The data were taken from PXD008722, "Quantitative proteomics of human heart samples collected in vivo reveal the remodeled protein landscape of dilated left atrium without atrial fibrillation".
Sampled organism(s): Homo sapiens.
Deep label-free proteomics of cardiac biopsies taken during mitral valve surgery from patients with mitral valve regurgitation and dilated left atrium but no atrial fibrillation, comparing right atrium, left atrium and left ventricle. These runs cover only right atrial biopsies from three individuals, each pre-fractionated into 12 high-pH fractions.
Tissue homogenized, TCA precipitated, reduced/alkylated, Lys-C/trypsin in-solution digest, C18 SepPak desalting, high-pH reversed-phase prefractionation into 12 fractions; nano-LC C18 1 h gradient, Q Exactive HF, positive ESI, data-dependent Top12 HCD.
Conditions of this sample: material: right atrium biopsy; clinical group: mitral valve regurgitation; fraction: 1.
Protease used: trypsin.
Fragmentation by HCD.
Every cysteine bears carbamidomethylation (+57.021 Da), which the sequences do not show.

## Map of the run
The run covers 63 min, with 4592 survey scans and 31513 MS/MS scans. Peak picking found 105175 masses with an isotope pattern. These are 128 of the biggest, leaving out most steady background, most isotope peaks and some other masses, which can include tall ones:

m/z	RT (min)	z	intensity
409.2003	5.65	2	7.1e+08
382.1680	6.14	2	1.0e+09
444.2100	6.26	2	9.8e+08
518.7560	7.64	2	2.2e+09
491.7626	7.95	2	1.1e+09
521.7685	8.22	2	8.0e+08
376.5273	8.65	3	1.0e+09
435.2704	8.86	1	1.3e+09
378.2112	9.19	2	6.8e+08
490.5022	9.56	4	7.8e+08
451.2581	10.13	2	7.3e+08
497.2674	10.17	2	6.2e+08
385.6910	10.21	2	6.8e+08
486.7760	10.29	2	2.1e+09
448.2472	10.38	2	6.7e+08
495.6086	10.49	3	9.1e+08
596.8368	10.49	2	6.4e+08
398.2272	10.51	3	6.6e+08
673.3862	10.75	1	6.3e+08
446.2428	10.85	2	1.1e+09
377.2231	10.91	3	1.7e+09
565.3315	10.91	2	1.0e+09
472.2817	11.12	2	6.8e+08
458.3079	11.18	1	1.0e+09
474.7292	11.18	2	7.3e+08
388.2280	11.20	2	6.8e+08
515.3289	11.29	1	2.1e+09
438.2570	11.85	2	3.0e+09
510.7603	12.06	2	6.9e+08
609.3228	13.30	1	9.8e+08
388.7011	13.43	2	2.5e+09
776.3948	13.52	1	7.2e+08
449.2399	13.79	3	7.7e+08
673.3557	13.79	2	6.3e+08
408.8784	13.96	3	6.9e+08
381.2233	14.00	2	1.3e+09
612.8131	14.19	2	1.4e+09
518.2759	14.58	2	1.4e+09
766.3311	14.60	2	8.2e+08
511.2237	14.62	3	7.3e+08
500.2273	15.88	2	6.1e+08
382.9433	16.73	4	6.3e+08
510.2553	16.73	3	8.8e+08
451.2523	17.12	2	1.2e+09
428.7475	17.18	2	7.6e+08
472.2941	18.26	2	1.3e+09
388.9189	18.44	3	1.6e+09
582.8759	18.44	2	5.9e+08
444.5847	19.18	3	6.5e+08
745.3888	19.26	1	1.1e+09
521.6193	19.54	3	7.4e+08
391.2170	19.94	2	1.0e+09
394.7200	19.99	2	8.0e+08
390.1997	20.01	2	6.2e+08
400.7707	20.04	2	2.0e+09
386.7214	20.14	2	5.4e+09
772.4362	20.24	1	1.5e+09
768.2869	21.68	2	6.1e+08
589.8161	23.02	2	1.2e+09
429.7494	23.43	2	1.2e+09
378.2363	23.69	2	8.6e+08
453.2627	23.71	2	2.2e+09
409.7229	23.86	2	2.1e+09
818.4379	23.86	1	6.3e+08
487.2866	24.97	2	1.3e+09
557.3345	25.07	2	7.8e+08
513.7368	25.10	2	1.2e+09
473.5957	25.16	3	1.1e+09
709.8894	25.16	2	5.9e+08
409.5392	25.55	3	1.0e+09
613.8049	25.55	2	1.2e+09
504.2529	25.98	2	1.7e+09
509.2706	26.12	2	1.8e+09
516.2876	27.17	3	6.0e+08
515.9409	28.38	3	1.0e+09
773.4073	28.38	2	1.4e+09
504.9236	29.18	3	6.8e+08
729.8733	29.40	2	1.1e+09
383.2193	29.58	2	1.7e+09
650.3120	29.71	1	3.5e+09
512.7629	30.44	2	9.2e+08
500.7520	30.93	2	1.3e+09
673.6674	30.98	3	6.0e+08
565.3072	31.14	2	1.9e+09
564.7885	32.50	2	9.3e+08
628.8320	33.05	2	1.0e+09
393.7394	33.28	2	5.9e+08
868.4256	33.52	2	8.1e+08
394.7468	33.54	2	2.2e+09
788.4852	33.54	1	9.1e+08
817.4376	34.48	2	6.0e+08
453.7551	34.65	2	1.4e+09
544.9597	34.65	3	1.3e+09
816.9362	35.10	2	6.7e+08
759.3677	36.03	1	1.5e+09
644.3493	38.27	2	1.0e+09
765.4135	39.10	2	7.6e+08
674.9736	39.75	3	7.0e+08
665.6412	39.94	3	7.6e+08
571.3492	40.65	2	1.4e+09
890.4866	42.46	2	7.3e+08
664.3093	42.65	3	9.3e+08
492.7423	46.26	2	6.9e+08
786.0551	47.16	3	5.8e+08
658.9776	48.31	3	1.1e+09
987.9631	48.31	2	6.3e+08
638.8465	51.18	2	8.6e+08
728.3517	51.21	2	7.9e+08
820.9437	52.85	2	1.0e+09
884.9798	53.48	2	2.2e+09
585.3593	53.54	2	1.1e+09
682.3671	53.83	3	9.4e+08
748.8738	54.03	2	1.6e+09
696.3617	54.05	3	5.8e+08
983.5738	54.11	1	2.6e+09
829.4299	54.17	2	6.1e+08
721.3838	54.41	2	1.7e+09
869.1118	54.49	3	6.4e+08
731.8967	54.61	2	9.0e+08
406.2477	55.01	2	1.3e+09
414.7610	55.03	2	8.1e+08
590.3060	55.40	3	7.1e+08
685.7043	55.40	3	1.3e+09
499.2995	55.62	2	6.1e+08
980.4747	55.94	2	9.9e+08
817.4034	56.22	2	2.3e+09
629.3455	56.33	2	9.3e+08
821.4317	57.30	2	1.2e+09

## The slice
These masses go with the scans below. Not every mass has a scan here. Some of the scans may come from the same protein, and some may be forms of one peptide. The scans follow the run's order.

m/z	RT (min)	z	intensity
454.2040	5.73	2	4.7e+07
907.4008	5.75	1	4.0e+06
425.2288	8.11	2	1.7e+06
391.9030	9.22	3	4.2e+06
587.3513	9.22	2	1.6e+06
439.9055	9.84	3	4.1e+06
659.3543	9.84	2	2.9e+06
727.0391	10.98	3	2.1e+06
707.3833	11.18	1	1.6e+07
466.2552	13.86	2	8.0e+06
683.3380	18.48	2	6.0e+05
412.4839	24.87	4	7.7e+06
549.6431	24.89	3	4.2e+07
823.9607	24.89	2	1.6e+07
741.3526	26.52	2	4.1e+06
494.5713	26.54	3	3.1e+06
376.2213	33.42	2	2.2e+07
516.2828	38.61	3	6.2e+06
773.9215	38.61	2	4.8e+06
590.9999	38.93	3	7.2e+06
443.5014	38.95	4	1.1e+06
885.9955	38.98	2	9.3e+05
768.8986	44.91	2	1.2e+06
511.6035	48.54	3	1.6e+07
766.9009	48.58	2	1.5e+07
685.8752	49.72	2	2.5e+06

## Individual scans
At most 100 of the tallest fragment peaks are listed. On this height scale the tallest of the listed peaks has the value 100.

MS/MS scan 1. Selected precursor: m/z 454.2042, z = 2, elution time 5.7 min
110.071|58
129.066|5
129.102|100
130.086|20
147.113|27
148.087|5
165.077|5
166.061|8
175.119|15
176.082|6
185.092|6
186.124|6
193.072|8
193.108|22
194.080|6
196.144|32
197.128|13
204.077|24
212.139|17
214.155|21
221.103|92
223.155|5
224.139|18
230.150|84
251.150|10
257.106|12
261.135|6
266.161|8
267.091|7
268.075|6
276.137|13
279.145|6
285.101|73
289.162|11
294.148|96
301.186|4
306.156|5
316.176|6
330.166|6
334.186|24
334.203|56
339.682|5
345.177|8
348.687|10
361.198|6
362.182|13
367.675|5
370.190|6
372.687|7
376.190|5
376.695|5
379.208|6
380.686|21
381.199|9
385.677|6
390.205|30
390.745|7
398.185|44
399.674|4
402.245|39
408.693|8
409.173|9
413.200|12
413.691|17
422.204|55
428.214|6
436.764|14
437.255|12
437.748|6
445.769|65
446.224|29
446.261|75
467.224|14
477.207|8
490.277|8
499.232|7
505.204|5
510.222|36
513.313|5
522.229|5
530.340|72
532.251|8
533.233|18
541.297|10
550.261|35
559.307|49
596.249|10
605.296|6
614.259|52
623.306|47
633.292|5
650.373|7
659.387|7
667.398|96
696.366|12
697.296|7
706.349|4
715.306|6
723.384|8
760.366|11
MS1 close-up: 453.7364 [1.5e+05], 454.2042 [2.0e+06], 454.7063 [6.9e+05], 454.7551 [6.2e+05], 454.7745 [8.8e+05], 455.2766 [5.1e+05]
Explained peaks:
mz,ion
110.07,immonium H
129.10,y1-18
130.09,y1-17
147.11,y1
221.10,b2-64
230.15,y2-64
257.11,a2
267.09,b2-18
276.14,y2-18
285.10,b2
294.15,y2
330.17,int. ITD
334.19,b3-64
345.18,y3-64
348.69,y6-64^2
370.19,a3
380.69,y6^2
398.19,b3
409.17,y3
422.20,precursor-64^2
446.22,y4-64
467.22,int. HITD
499.23,b4
510.22,y4
550.26,b5-64
559.31,y5-64
596.25,b5-18
605.30,y5-18
614.26,b5
623.31,y5
696.37,y6-64
697.30,b6-64
760.37,y6
Leading candidate: M[Oxidation]HITDM[Oxidation]K
Probability: 99%

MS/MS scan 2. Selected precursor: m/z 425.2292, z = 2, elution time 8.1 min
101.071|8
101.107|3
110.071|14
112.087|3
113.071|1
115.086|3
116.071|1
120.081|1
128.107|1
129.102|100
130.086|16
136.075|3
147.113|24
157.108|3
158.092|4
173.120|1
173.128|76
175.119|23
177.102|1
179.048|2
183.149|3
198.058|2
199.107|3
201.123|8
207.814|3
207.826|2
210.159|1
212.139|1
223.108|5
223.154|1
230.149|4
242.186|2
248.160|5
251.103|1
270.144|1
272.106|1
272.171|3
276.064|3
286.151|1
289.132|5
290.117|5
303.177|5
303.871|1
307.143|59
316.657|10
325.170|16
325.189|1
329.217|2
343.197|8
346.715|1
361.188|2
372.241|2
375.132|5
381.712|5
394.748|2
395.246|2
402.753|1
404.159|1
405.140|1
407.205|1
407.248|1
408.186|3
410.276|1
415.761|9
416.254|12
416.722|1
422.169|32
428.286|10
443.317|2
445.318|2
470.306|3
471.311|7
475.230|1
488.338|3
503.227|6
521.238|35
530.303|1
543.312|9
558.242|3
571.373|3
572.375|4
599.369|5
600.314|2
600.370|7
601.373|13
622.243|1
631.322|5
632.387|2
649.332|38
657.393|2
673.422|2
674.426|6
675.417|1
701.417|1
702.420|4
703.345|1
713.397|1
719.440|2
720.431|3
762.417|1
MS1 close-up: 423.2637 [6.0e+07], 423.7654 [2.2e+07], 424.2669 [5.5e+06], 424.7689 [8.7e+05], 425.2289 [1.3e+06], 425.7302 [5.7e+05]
Explained peaks:
mz,ion
101.11,immonium K
129.10,y1-18
130.09,y1-17
147.11,y1
173.13,a2
201.12,b2
242.19,int. LK
276.06,int. N[Deamidated]C
289.13,y2-18
290.12,y2-17
307.14,y2
316.66,y5-17^2
325.17,y5^2
329.22,b3
343.20,int. KVN[Deamidated]
375.13,int. VN[Deamidated]C
381.71,y6^2
404.16,y3-18
405.14,y3-17
410.28,b4-18
422.17,y3
428.29,b4
503.23,y4-18
521.24,y4
543.31,b5
649.33,y5
703.35,b6
762.42,y6
Leading candidate: SLKVN[Deamidated]CK
Probability: 99%

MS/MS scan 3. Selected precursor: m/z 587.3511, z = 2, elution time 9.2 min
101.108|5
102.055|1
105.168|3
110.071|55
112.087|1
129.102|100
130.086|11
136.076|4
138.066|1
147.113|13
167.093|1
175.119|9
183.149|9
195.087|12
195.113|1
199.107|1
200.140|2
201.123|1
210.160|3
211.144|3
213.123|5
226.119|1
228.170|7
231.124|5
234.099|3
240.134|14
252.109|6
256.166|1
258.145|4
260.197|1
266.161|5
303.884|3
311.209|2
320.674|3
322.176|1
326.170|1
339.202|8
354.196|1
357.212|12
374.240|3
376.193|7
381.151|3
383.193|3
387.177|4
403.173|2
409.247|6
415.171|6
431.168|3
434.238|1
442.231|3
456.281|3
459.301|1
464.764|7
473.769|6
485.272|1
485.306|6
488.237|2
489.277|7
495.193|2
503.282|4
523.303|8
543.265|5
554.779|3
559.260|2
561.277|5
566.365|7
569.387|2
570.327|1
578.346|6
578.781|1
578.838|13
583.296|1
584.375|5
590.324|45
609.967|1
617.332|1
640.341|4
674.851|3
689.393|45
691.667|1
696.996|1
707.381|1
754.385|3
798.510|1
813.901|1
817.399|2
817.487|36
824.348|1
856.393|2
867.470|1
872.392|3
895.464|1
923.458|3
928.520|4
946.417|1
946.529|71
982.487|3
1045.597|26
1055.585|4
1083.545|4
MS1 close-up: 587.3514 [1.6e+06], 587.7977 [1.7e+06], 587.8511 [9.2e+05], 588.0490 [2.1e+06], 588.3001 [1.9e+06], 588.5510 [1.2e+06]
Explained peaks:
mz,ion
101.11,a1
102.06,immonium E
112.09,immonium R-17
175.12,y1
201.12,int. VT
210.16,b2-18
211.14,b2-17
228.17,b2
240.13,int. EK-18
258.15,int. EK
339.20,b3-18
357.21,b3
376.19,y3
409.25,y7^2
456.28,int. VEKV
464.76,y8-18^2
473.77,y8^2
485.31,b4
489.28,y4
523.30,y9^2
566.37,b5-18
578.35,precursor-18^2
578.84,precursor-17^2
584.38,b5
590.32,y5
689.39,y6
798.51,b7
817.49,y7
928.52,y8-18
946.53,y8
1045.60,y9
Leading candidate: KVEKVTISNR
Probability: 99%

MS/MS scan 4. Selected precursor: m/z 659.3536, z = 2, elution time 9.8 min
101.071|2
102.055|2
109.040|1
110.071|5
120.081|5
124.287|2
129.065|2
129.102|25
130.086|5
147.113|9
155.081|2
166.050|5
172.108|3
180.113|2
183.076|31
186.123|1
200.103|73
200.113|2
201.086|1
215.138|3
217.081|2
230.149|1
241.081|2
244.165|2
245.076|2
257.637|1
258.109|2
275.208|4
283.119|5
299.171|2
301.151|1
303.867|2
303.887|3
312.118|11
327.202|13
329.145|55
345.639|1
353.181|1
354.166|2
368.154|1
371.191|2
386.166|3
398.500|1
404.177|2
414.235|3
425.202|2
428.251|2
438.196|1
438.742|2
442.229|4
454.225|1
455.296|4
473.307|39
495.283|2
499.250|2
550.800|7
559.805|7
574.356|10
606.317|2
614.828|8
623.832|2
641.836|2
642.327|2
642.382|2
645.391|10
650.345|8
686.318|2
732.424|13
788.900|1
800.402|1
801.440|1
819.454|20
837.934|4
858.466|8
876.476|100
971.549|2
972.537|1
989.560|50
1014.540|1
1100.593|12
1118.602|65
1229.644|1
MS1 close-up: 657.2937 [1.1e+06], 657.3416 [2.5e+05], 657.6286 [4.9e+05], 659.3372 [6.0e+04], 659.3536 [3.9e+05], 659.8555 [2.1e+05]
Explained peaks:
mz,ion
101.07,immonium Q
102.06,immonium E
129.10,y1-18
130.09,y1-17
147.11,y1
172.11,a2
183.08,b2-17
200.10,b2
230.15,int. TK
258.11,int. QE
275.21,y2
301.15,a3
312.12,b3-17
327.20,int. PTK
329.15,b3
353.18,int. QEL-18
371.19,int. QEL
414.24,a4
425.20,b4-17
428.25,int. TPTK
438.74,y9^2
442.23,b4
455.30,y4-18
473.31,y4
495.28,y10^2
499.25,b5
550.80,y11-18^2
559.81,y11^2
574.36,y5
614.83,y12-18^2
623.83,y12^2
645.39,y6
650.35,precursor-18^2
732.42,y7
801.44,y8-18
819.45,y8
858.47,y9-18
876.48,y9
971.55,y10-18
972.54,y10-17
989.56,y10
1100.59,y11-18
1118.60,y11
1229.64,y12-17
Leading candidate: AQELGSSATPTKK
Probability: 99%

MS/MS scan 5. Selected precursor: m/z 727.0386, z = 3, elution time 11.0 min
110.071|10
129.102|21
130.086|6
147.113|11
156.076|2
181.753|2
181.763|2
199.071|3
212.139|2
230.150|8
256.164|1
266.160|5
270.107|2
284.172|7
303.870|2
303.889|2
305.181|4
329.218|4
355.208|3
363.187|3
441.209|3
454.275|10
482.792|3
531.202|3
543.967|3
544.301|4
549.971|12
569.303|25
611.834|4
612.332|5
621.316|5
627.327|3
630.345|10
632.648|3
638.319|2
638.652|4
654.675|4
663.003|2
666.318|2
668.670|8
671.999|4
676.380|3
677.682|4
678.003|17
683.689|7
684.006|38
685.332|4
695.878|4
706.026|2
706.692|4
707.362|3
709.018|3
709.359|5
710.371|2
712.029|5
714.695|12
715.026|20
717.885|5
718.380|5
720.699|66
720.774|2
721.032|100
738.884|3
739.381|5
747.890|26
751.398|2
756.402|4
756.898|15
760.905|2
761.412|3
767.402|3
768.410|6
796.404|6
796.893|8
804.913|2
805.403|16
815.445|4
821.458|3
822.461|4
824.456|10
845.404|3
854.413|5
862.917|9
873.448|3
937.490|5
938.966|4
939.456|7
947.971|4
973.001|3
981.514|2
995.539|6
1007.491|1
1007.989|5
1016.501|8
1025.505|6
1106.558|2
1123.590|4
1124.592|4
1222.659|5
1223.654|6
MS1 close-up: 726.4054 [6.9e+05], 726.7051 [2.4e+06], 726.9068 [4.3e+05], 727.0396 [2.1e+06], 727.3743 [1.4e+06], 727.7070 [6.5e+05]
Explained peaks:
mz,ion
110.07,immonium H
129.10,y1-18
130.09,y1-17
147.11,y1
199.07,b2-18
266.16,y2-18
270.11,b3-18
284.17,y2
355.21,y3
454.28,y4
531.20,b6
569.30,y5
621.32,b12^2
654.68,y18^3
666.32,y6-18
683.69,y19^3
695.88,y12^2
720.70,precursor-18^3
721.03,precursor-17^3
738.88,b14-18^2
739.38,b14-17^2
747.89,b14^2
796.40,b15-18^2
796.89,b15-17^2
805.40,b15^2
815.45,y14-18^2
824.46,y14^2
854.41,b16-17^2
862.92,b16^2
873.45,y15-17^2
937.49,y8
938.97,b18-18^2
939.46,b18-17^2
947.97,b18^2
973.00,y18-17^2
981.51,y18^2
1007.49,b19-18^2
1007.99,b19-17^2
1016.50,b19^2
Leading candidate: ESAGADTRPTVRPRN[Deamidated]DVAHK selected as M+1
Probability: 90%

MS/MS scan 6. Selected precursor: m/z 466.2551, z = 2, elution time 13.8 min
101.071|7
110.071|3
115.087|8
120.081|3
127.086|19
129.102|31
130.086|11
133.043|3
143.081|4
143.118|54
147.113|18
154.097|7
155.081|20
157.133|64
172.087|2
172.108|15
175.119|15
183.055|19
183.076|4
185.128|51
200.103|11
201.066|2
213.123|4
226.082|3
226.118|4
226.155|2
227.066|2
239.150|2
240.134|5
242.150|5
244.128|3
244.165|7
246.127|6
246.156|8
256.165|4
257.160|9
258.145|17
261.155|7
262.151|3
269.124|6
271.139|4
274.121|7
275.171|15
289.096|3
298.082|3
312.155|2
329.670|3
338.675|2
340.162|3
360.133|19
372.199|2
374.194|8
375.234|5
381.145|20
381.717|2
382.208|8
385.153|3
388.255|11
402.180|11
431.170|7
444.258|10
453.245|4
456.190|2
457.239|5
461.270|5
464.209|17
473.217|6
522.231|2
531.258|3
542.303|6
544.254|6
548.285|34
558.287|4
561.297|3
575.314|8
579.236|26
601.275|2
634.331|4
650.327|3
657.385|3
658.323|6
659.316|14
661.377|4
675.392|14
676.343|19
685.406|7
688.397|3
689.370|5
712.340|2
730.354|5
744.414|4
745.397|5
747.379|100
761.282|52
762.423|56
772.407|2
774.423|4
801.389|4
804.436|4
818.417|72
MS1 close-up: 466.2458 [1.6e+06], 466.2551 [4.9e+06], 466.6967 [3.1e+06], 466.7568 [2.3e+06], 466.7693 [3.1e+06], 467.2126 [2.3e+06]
Explained peaks:
mz,ion
101.07,immonium Q
115.09,int. AA-28
129.10,y1-18
130.09,y1-17
133.04,immonium C(cam)
143.08,int. AA
147.11,y1
157.13,a2
172.11,int. AQ-28
185.13,b2
200.10,int. AQ
242.15,int. IQ
246.13,int. CI-28
256.17,b3
257.16,y2-18
258.15,y2-17
271.14,int. AAQ
274.12,int. CI
275.17,y2
289.10,int. QC
338.68,y5^2
360.13,int. AQC
374.19,y6^2
388.26,y3
402.18,int. QCI
431.17,int. AAQC
473.22,int. AQCI
531.26,y4-17
544.25,b5
548.29,y4
659.32,y5-17
676.34,y5
730.35,y6-17
747.38,y6
801.39,y7-17
818.42,y7
Leading candidate: LAAQCIQK
Probability: 99%

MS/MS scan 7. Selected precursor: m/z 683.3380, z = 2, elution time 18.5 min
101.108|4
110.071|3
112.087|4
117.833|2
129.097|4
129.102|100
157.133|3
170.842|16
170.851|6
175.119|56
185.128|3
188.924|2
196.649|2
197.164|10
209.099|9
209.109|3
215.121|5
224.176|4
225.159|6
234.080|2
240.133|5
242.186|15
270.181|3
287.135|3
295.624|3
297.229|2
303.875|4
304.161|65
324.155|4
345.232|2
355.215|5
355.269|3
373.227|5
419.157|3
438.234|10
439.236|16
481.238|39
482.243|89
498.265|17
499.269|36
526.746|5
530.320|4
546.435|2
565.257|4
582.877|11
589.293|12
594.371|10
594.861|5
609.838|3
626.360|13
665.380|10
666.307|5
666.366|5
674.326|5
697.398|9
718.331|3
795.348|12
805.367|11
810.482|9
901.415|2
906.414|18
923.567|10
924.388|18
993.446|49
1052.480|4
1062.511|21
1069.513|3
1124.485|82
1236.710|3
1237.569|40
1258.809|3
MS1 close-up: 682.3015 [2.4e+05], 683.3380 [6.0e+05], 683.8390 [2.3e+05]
Explained peaks:
mz,ion
101.11,a1
112.09,immonium R-17
175.12,y1
224.18,b2-18
225.16,b2-17
242.19,b2
287.14,y2-17
304.16,y2
345.23,a3
355.22,b3-18
373.23,b3
589.29,y5
674.33,precursor-18^2
718.33,y6
805.37,y7
906.41,y8
993.45,y9
1062.51,b10
1124.49,y10
1237.57,y11
Leading candidate: KLMSTSEGIDER
Probability: 99%

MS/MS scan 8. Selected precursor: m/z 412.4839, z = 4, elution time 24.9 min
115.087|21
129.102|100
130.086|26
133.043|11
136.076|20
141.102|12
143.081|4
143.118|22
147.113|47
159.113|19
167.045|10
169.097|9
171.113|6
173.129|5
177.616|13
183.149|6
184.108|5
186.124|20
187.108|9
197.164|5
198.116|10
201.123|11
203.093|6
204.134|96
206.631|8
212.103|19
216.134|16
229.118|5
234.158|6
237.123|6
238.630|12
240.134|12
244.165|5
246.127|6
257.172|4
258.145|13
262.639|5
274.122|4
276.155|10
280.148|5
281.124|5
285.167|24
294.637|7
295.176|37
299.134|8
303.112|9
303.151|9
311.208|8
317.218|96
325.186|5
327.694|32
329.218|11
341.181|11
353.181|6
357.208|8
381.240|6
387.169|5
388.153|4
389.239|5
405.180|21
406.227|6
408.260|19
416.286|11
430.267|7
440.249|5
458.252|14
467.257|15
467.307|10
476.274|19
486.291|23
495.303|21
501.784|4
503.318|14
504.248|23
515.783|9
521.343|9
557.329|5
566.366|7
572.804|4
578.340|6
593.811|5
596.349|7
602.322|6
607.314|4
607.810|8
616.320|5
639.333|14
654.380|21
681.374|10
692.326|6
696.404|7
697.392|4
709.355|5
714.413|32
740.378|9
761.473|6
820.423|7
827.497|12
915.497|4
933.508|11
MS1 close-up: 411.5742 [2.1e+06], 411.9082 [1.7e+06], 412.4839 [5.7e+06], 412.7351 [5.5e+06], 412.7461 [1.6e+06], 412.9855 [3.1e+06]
Explained peaks:
mz,ion
129.10,y1-18
130.09,y1-17
143.12,int. LG-28
147.11,y1
159.11,y3^2
171.11,int. LG
173.13,int. VT-28
184.11,int. PN-28
186.12,y2-18
187.11,y2-17
201.12,int. VT
203.09,b3^2
204.13,y2
212.10,int. PN
216.13,int. SK
240.13,b2-18
258.15,b2
281.12,int. PNS-18
294.64,b5-17^2
299.13,int. PNS
303.15,b5^2
311.21,int. SKL-18
317.22,y3
325.19,int. LPN
329.22,int. SKL
341.18,b3-64
387.17,b3-18
388.15,b3-17
405.18,b3
416.29,y4
430.27,int. TSKL
440.25,b4-64
458.25,b8-18^2
467.26,b8^2
486.29,y5-17
503.32,y5
504.25,b4
515.78,b9^2
572.80,b10^2
607.31,b11-18^2
607.81,b11-17^2
616.32,b11^2
692.33,b6
696.40,y7-18
697.39,y7-17
714.41,y7
820.42,b7
827.50,y8
915.50,b8-18
933.51,b8
Leading candidate: KEM[Oxidation]VTSKLPNSVLGK
Probability: 99%

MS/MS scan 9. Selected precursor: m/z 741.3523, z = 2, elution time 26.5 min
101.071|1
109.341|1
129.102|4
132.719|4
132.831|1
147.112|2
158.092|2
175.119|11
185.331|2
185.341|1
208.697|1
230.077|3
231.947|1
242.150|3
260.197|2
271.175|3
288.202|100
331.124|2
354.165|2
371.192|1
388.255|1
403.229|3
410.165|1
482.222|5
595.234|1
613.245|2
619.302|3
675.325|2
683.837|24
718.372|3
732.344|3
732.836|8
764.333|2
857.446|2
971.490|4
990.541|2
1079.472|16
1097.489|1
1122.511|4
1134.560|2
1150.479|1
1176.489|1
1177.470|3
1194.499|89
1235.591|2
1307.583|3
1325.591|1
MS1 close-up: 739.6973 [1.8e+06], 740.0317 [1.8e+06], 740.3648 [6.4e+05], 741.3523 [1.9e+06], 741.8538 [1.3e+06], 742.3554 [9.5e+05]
Explained peaks:
mz,ion
158.09,y1-17
175.12,y1
230.08,b2
271.18,y2-17
288.20,y2
331.12,b3
403.23,y3
619.30,y5
675.33,y11-17^2
683.84,y11^2
718.37,y6
732.34,precursor-18^2
732.84,precursor-17^2
764.33,b6
857.45,y7-17
971.49,y8-17
1079.47,b9
1134.56,y9-17
1176.49,b10-18
1177.47,b10-17
1194.50,b10
1235.59,y10-17
1307.58,b11
Leading candidate: DNTYNRVSEDLR
Probability: 99%

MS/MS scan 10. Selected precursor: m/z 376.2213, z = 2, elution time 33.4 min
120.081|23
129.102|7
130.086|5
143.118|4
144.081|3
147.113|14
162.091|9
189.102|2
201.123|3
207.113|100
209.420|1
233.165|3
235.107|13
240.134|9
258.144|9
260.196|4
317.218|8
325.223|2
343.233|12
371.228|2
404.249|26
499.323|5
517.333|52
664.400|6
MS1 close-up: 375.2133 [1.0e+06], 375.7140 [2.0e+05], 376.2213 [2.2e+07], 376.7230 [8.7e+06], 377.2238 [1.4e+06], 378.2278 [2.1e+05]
Explained peaks:
mz,ion
120.08,immonium F
129.10,y1-18
130.09,y1-17
147.11,y1
201.12,int. LS
207.11,a2
235.11,b2
240.13,int. LSG-18
258.14,int. LSG
260.20,y2
317.22,y3
371.23,int. LSGI
404.25,y4
499.32,y5-18
517.33,y5
664.40,y6
Leading candidate: SFLSGIK
Probability: 99%

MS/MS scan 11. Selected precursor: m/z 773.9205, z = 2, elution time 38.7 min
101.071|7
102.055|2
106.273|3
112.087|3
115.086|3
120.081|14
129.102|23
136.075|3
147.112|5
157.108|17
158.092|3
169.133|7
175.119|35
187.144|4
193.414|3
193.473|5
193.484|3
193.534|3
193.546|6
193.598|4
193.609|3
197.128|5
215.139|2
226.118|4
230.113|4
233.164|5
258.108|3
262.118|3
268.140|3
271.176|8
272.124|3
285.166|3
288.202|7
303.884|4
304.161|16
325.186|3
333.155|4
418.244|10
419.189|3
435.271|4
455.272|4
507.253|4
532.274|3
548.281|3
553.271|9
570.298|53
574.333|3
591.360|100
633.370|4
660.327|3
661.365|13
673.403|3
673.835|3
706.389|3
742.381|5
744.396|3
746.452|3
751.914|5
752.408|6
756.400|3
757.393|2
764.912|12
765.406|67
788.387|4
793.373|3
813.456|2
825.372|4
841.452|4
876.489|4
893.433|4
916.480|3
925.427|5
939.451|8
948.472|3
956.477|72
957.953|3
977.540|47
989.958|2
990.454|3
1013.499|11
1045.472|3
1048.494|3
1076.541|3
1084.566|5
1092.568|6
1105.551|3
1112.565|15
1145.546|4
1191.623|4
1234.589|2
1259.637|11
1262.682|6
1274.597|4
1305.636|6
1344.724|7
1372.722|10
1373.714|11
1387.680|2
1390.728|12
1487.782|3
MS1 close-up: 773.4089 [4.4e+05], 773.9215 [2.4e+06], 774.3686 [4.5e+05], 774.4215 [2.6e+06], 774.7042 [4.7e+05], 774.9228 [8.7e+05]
Explained peaks:
mz,ion
101.07,immonium Q
112.09,immonium R-17
120.08,immonium F
157.11,y1-18
158.09,y1-17
175.12,y1
268.14,b2-17
271.18,y2-17
272.12,int. VDG
285.17,b2
288.20,y2
418.24,y3-17
419.19,int. DGVF
435.27,y3
455.27,b4
507.25,b10^2
553.27,b5-17
570.30,b5
574.33,y5-17
591.36,y5
706.39,y6
742.38,b7
764.91,precursor-18^2
765.41,precursor-17^2
813.46,a8
841.45,b8
876.49,y8
939.45,b9-17
956.48,b9
977.54,y9
1013.50,b10
1084.57,a11
1092.57,y10
1112.57,b11
1259.64,b12
1262.68,y12
1344.72,a13
1372.72,b13
1373.71,y13-17
1390.73,y13
Leading candidate: RQAVDTAVDGVFIR
Probability: 99%

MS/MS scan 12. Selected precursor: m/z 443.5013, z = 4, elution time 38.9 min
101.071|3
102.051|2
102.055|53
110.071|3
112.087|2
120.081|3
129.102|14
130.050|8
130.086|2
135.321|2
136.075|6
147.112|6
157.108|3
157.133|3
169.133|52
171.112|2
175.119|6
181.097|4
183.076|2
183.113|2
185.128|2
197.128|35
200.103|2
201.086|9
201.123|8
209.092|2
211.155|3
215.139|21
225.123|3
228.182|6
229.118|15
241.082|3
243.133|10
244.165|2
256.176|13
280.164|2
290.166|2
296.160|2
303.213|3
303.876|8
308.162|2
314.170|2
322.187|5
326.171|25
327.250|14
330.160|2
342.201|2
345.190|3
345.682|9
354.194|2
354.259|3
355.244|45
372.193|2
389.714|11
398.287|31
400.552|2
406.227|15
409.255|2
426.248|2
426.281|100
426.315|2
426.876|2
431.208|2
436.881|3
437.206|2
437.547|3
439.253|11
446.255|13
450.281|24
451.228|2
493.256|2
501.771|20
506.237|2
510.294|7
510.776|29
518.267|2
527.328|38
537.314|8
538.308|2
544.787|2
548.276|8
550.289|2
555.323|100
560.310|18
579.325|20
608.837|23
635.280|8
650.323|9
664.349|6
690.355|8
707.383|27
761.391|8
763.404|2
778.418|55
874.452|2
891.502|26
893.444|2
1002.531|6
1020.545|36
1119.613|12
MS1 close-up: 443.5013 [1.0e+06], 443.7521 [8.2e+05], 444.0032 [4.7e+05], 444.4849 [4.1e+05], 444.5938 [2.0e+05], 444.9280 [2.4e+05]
Explained peaks:
mz,ion
101.07,immonium Q
102.06,immonium E
112.09,immonium R-17
120.08,b2-17^2
129.10,y1-18
130.09,y1-17
147.11,y1
157.13,int. LA-28
169.13,int. PV-28
171.11,int. VA
183.08,int. AE-18
185.13,int. LA
197.13,int. PV
200.10,int. AQ
201.09,int. AE
201.12,int. VE-28
215.14,int. EL-28
225.12,int. EL-18
228.18,a2
229.12,int. VE
243.13,int. EL
256.18,b2
290.17,y4^2
296.16,int. ELA-18
303.21,y2
308.16,int. EPV-18
314.17,int. ELA
326.17,int. EPV
327.25,a3
342.20,int. VEL
345.19,y5-18^2
345.68,y5-17^2
354.19,y5^2
355.24,b3
389.71,y6^2
398.29,a4
406.23,y10^3
409.26,b4-17
426.28,b4
439.25,int. PVEL
446.26,y7^2
450.28,y3
501.77,y8-18^2
510.29,int. PVELA
510.78,y8^2
527.33,a5
537.31,b5-18
555.32,b5
560.31,y9^2
579.33,y4
608.84,y10^2
664.35,y11-18^2
690.36,y5-17
707.38,y5
761.39,y6-17
778.42,y6
891.50,y7
1002.53,y8-18
1020.55,y8
1119.61,y9
Leading candidate: RVVAEPVELAQEFRK
Probability: 99%

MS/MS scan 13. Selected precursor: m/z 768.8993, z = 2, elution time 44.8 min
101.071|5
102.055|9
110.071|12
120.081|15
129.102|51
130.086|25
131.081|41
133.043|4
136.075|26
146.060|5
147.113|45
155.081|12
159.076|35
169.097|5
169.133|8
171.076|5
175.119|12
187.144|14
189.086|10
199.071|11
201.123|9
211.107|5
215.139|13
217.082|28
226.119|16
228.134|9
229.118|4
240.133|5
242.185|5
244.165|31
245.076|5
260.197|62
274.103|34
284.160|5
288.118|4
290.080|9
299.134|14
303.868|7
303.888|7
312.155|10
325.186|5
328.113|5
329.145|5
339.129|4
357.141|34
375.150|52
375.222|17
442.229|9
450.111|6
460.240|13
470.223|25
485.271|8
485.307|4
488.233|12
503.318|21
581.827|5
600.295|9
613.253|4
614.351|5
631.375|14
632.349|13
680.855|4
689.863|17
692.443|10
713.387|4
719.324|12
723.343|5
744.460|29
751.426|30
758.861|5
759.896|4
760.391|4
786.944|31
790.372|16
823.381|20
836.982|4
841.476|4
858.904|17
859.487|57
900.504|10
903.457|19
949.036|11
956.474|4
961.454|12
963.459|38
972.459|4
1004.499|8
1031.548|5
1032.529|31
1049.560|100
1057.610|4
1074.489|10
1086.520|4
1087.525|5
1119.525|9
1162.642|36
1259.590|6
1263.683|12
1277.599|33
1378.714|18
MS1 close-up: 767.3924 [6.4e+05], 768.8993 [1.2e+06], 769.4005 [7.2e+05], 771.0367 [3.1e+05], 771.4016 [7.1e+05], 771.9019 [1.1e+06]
Explained peaks:
mz,ion
101.07,immonium Q
129.10,y1-18
130.09,y1-17
131.08,a2
147.11,y1
159.08,b2
187.14,int. TL-28
189.09,int. DT-28
199.07,int. DT-18
201.12,int. DI-28
215.14,int. TL
217.08,int. DT
229.12,int. DI
242.19,y2-18
260.20,y2
274.10,b3
288.12,int. ADT
357.14,b4-18
375.15,b4
375.22,y3
460.24,a5
470.22,b5-18
485.27,int. DIQK
485.31,y4-18
488.23,b5
503.32,y4
581.83,y9^2
614.35,y5-17
631.38,y5
632.35,y10^2
680.86,y11-18^2
689.86,y11^2
744.46,y6
759.90,precursor-18^2
760.39,precursor-17^2
841.48,y7-18
859.49,y7
1031.55,y8-18
1032.53,y8-17
1049.56,y8
1162.64,y9
1259.59,b11-18
1263.68,y10
1277.60,b11
1378.71,y11
Leading candidate: SADTLW[Trp->Kynurenin]DIQKDLK
Probability: 90%

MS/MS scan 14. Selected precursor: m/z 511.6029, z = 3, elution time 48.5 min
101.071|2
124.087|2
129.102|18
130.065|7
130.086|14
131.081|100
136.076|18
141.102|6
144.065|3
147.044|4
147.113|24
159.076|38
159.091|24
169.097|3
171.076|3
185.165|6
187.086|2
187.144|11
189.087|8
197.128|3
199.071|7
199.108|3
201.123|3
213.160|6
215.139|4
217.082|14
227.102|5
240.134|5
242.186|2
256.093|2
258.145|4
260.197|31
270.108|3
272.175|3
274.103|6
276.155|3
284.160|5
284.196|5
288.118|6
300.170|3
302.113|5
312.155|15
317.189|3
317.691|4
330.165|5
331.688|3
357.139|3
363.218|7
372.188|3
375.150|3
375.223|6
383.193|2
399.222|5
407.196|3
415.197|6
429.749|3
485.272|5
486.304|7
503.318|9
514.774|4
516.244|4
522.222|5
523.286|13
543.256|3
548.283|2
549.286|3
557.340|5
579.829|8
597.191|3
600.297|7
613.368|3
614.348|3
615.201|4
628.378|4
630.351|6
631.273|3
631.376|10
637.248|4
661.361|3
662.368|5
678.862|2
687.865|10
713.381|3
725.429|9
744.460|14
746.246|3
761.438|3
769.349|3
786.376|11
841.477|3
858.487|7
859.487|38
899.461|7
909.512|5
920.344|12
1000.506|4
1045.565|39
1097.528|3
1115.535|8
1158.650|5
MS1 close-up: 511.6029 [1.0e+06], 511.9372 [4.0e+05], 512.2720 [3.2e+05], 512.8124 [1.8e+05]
Compared with scan 13, this peptide measures about 4.00 Da lighter. Recurring here: that scan's b4, y1, y2, y3, y4, y5, y6 and y7. Moved by the same mass, divided by the ion's charge: scan 13's y8 to 1045.57, y9 to 1158.65, y9^2 to 579.83, y10^2 to 630.35, y11^2 to 687.87.
Explained peaks:
mz,ion
101.07,immonium Q
129.10,y1-18
130.09,y1-17
131.08,a2
147.11,y1
159.08,b2
159.09,immonium W
187.14,int. TL-28
189.09,int. DT-28
197.13,int. TL-18
199.07,int. DT-18
215.14,int. TL
217.08,int. DT
242.19,y2-18
256.09,b3-18
260.20,y2
270.11,int. ADT-18
272.18,int. LW-28
274.10,b3
288.12,int. ADT
300.17,int. LW
302.11,int. WD
312.16,int. DTL-18
330.17,int. DTL
357.14,b4-18
372.19,int. QKD
375.15,b4
375.22,y3
415.20,int. LWD
485.27,int. DIQK
503.32,y4
514.77,y8-17^2
516.24,int. DTLW
523.29,y8^2
543.26,int. WDIQ
579.83,y9^2
613.37,y5-18
614.35,y5-17
630.35,y10^2
631.38,y5
678.86,y11-18^2
687.87,y11^2
744.46,y6
841.48,y7-18
859.49,y7
1045.57,y8
1158.65,y9
Leading candidate: SADTLWDIQKDLK
Probability: 99%

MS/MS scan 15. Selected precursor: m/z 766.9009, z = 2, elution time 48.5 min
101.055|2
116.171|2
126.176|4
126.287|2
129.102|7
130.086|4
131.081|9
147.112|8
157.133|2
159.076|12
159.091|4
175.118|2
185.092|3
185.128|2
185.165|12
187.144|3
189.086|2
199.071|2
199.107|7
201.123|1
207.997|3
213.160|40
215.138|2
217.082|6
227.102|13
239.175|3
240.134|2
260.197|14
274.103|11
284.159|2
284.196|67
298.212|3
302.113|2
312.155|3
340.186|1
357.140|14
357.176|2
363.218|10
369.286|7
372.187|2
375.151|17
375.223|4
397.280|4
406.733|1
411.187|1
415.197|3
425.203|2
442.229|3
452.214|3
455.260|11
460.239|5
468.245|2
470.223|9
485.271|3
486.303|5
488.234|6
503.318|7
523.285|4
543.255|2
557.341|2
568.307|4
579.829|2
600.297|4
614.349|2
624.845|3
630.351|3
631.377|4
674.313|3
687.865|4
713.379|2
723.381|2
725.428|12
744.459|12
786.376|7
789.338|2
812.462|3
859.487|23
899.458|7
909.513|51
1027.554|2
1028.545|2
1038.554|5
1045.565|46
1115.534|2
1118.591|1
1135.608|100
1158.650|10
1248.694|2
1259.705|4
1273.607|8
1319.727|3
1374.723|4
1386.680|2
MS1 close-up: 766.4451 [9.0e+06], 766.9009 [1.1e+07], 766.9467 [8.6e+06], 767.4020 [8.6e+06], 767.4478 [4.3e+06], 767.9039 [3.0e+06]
Same neutral mass as scan 14, at another charge and at about the same time. Shared peaks include scan 14's y6, y7, y8, y8^2, y9, y9^2, y10^2 and y11^2.
Explained peaks:
mz,ion
129.10,y1-18
130.09,y1-17
131.08,a2
147.11,y1
159.08,b2
159.09,immonium W
260.20,y2
274.10,b3
357.14,b4-18
357.18,int. DIQ
372.19,int. QKD
375.15,b4
375.22,y3
415.20,int. LWD
460.24,a5
470.22,b5-18
485.27,int. DIQK
488.23,b5
503.32,y4
523.29,y8^2
543.26,int. WDIQ
579.83,y9^2
614.35,y5-17
630.35,y10^2
631.38,y5
674.31,b6
687.87,y11^2
723.38,y12^2
744.46,y6
789.34,b7
859.49,y7
1027.55,y8-18
1028.55,y8-17
1045.57,y8
1158.65,y9
1259.71,y10
1273.61,b11
1374.72,y11
1386.68,b12
Leading candidate: SADTLWDIQKDLK
Probability: 99%

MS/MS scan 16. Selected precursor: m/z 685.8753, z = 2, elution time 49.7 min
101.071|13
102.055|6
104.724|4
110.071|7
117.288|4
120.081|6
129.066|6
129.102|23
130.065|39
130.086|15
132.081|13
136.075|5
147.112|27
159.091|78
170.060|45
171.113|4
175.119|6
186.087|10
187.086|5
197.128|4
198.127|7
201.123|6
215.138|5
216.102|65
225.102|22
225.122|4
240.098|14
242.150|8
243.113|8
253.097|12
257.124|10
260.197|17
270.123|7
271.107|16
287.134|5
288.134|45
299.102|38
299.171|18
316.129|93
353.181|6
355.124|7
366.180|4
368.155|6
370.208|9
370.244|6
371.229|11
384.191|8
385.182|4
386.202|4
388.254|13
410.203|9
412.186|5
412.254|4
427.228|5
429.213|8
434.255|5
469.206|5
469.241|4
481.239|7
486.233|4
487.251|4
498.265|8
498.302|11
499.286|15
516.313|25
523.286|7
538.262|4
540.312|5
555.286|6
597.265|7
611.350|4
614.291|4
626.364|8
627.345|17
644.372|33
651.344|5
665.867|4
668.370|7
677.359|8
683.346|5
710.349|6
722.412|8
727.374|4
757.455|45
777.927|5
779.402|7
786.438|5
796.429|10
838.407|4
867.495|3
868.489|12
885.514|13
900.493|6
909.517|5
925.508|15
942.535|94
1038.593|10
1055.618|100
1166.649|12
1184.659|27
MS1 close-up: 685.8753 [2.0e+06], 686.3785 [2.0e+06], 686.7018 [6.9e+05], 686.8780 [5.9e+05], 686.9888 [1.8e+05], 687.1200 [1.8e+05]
Explained peaks:
mz,ion
101.07,immonium Q
102.06,immonium E
129.10,y1-18
130.09,y1-17
147.11,y1
159.09,immonium W
171.11,int. LG
186.09,int. GQ
242.15,int. QL
257.12,int. QQ
260.20,y2
288.13,a2
299.17,int. LGQ
316.13,b2
370.21,int. QLQ
370.24,y3-18
371.23,y3-17
385.18,int. QQQ
388.25,y3
412.25,int. LGQL
427.23,int. GQLQ
429.21,b3
486.23,b4
498.27,int. QLQQ
498.30,y4-18
499.29,y4-17
516.31,y4
597.27,b5-17
614.29,b5
627.35,y5-17
644.37,y5
677.36,precursor-17^2
710.35,b6-17
727.37,b6
757.46,y6
838.41,b7-17
868.49,y7-17
885.51,y7
925.51,y8-17
942.54,y8
1038.59,y9-17
1055.62,y9
1166.65,y10-18
1184.66,y10
Leading candidate: WELGQLQQQLK
Probability: 99%

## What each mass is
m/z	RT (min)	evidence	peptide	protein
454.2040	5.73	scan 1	M[Oxidation]HITDM[Oxidation]K	NDUFA9
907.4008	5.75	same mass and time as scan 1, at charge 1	M[Oxidation]HITDM[Oxidation]K	NDUFA9
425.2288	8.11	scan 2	SLKVN[Deamidated]CK	ITIH1
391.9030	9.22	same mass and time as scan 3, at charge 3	KVEKVTISNR	HSP90AB1 (or a close relative)
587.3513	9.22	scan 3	KVEKVTISNR	HSP90AB1 (or a close relative)
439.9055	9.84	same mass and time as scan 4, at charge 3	AQELGSSATPTKK	MYO18B
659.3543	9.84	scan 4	AQELGSSATPTKK	MYO18B
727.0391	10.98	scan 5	ESAGADTRPTVRPRN[Deamidated]DVAHK selected as M+1	NDUFS3
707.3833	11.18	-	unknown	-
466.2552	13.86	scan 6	LAAQCIQK	MYO18B
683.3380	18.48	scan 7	KLMSTSEGIDER	MYO18B
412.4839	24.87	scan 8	KEM[Oxidation]VTSKLPNSVLGK	EHD4
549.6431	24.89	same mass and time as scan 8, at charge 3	KEM[Oxidation]VTSKLPNSVLGK	EHD4
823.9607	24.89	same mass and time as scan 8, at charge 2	KEM[Oxidation]VTSKLPNSVLGK	EHD4
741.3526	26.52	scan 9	DNTYNRVSEDLR	FGA
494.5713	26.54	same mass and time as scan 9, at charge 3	DNTYNRVSEDLR	FGA
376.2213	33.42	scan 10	SFLSGIK	MYO18B
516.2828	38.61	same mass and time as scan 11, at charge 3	RQAVDTAVDGVFIR	ITIH1
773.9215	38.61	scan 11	RQAVDTAVDGVFIR	ITIH1
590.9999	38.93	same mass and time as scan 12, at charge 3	RVVAEPVELAQEFRK	NDUFS3
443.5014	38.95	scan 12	RVVAEPVELAQEFRK	NDUFS3
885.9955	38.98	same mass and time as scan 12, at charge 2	RVVAEPVELAQEFRK	NDUFS3
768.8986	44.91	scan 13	SADTLW[Trp->Kynurenin]DIQKDLK	LDHB
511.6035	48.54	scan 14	SADTLWDIQKDLK	LDHB
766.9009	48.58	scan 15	SADTLWDIQKDLK	LDHB
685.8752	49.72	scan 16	WELGQLQQQLK	MYO18B

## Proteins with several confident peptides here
- Scans 2 and 11: 2 peptides of Inter-alpha-trypsin inhibitor heavy chain H1 (ITIH1, P19827). These scans cover residues 41-61 of its 911 residues.
- Scans 4, 6, 7, 10 and 16: 5 peptides of Unconventional myosin-XVIIIb (MYO18B, Q8IUG5). These scans cover residues 128-140, 1283-1294, 1364-1371, 1639-1649 and 2483-2489 of its 2567 residues.
- Scans 5 and 12: 2 peptides of NADH dehydrogenase [ubiquinone] iron-sulfur protein 3, mitochondrial (NDUFS3, O75489). These scans cover residues 37-56 and 218-232 of its 264 residues.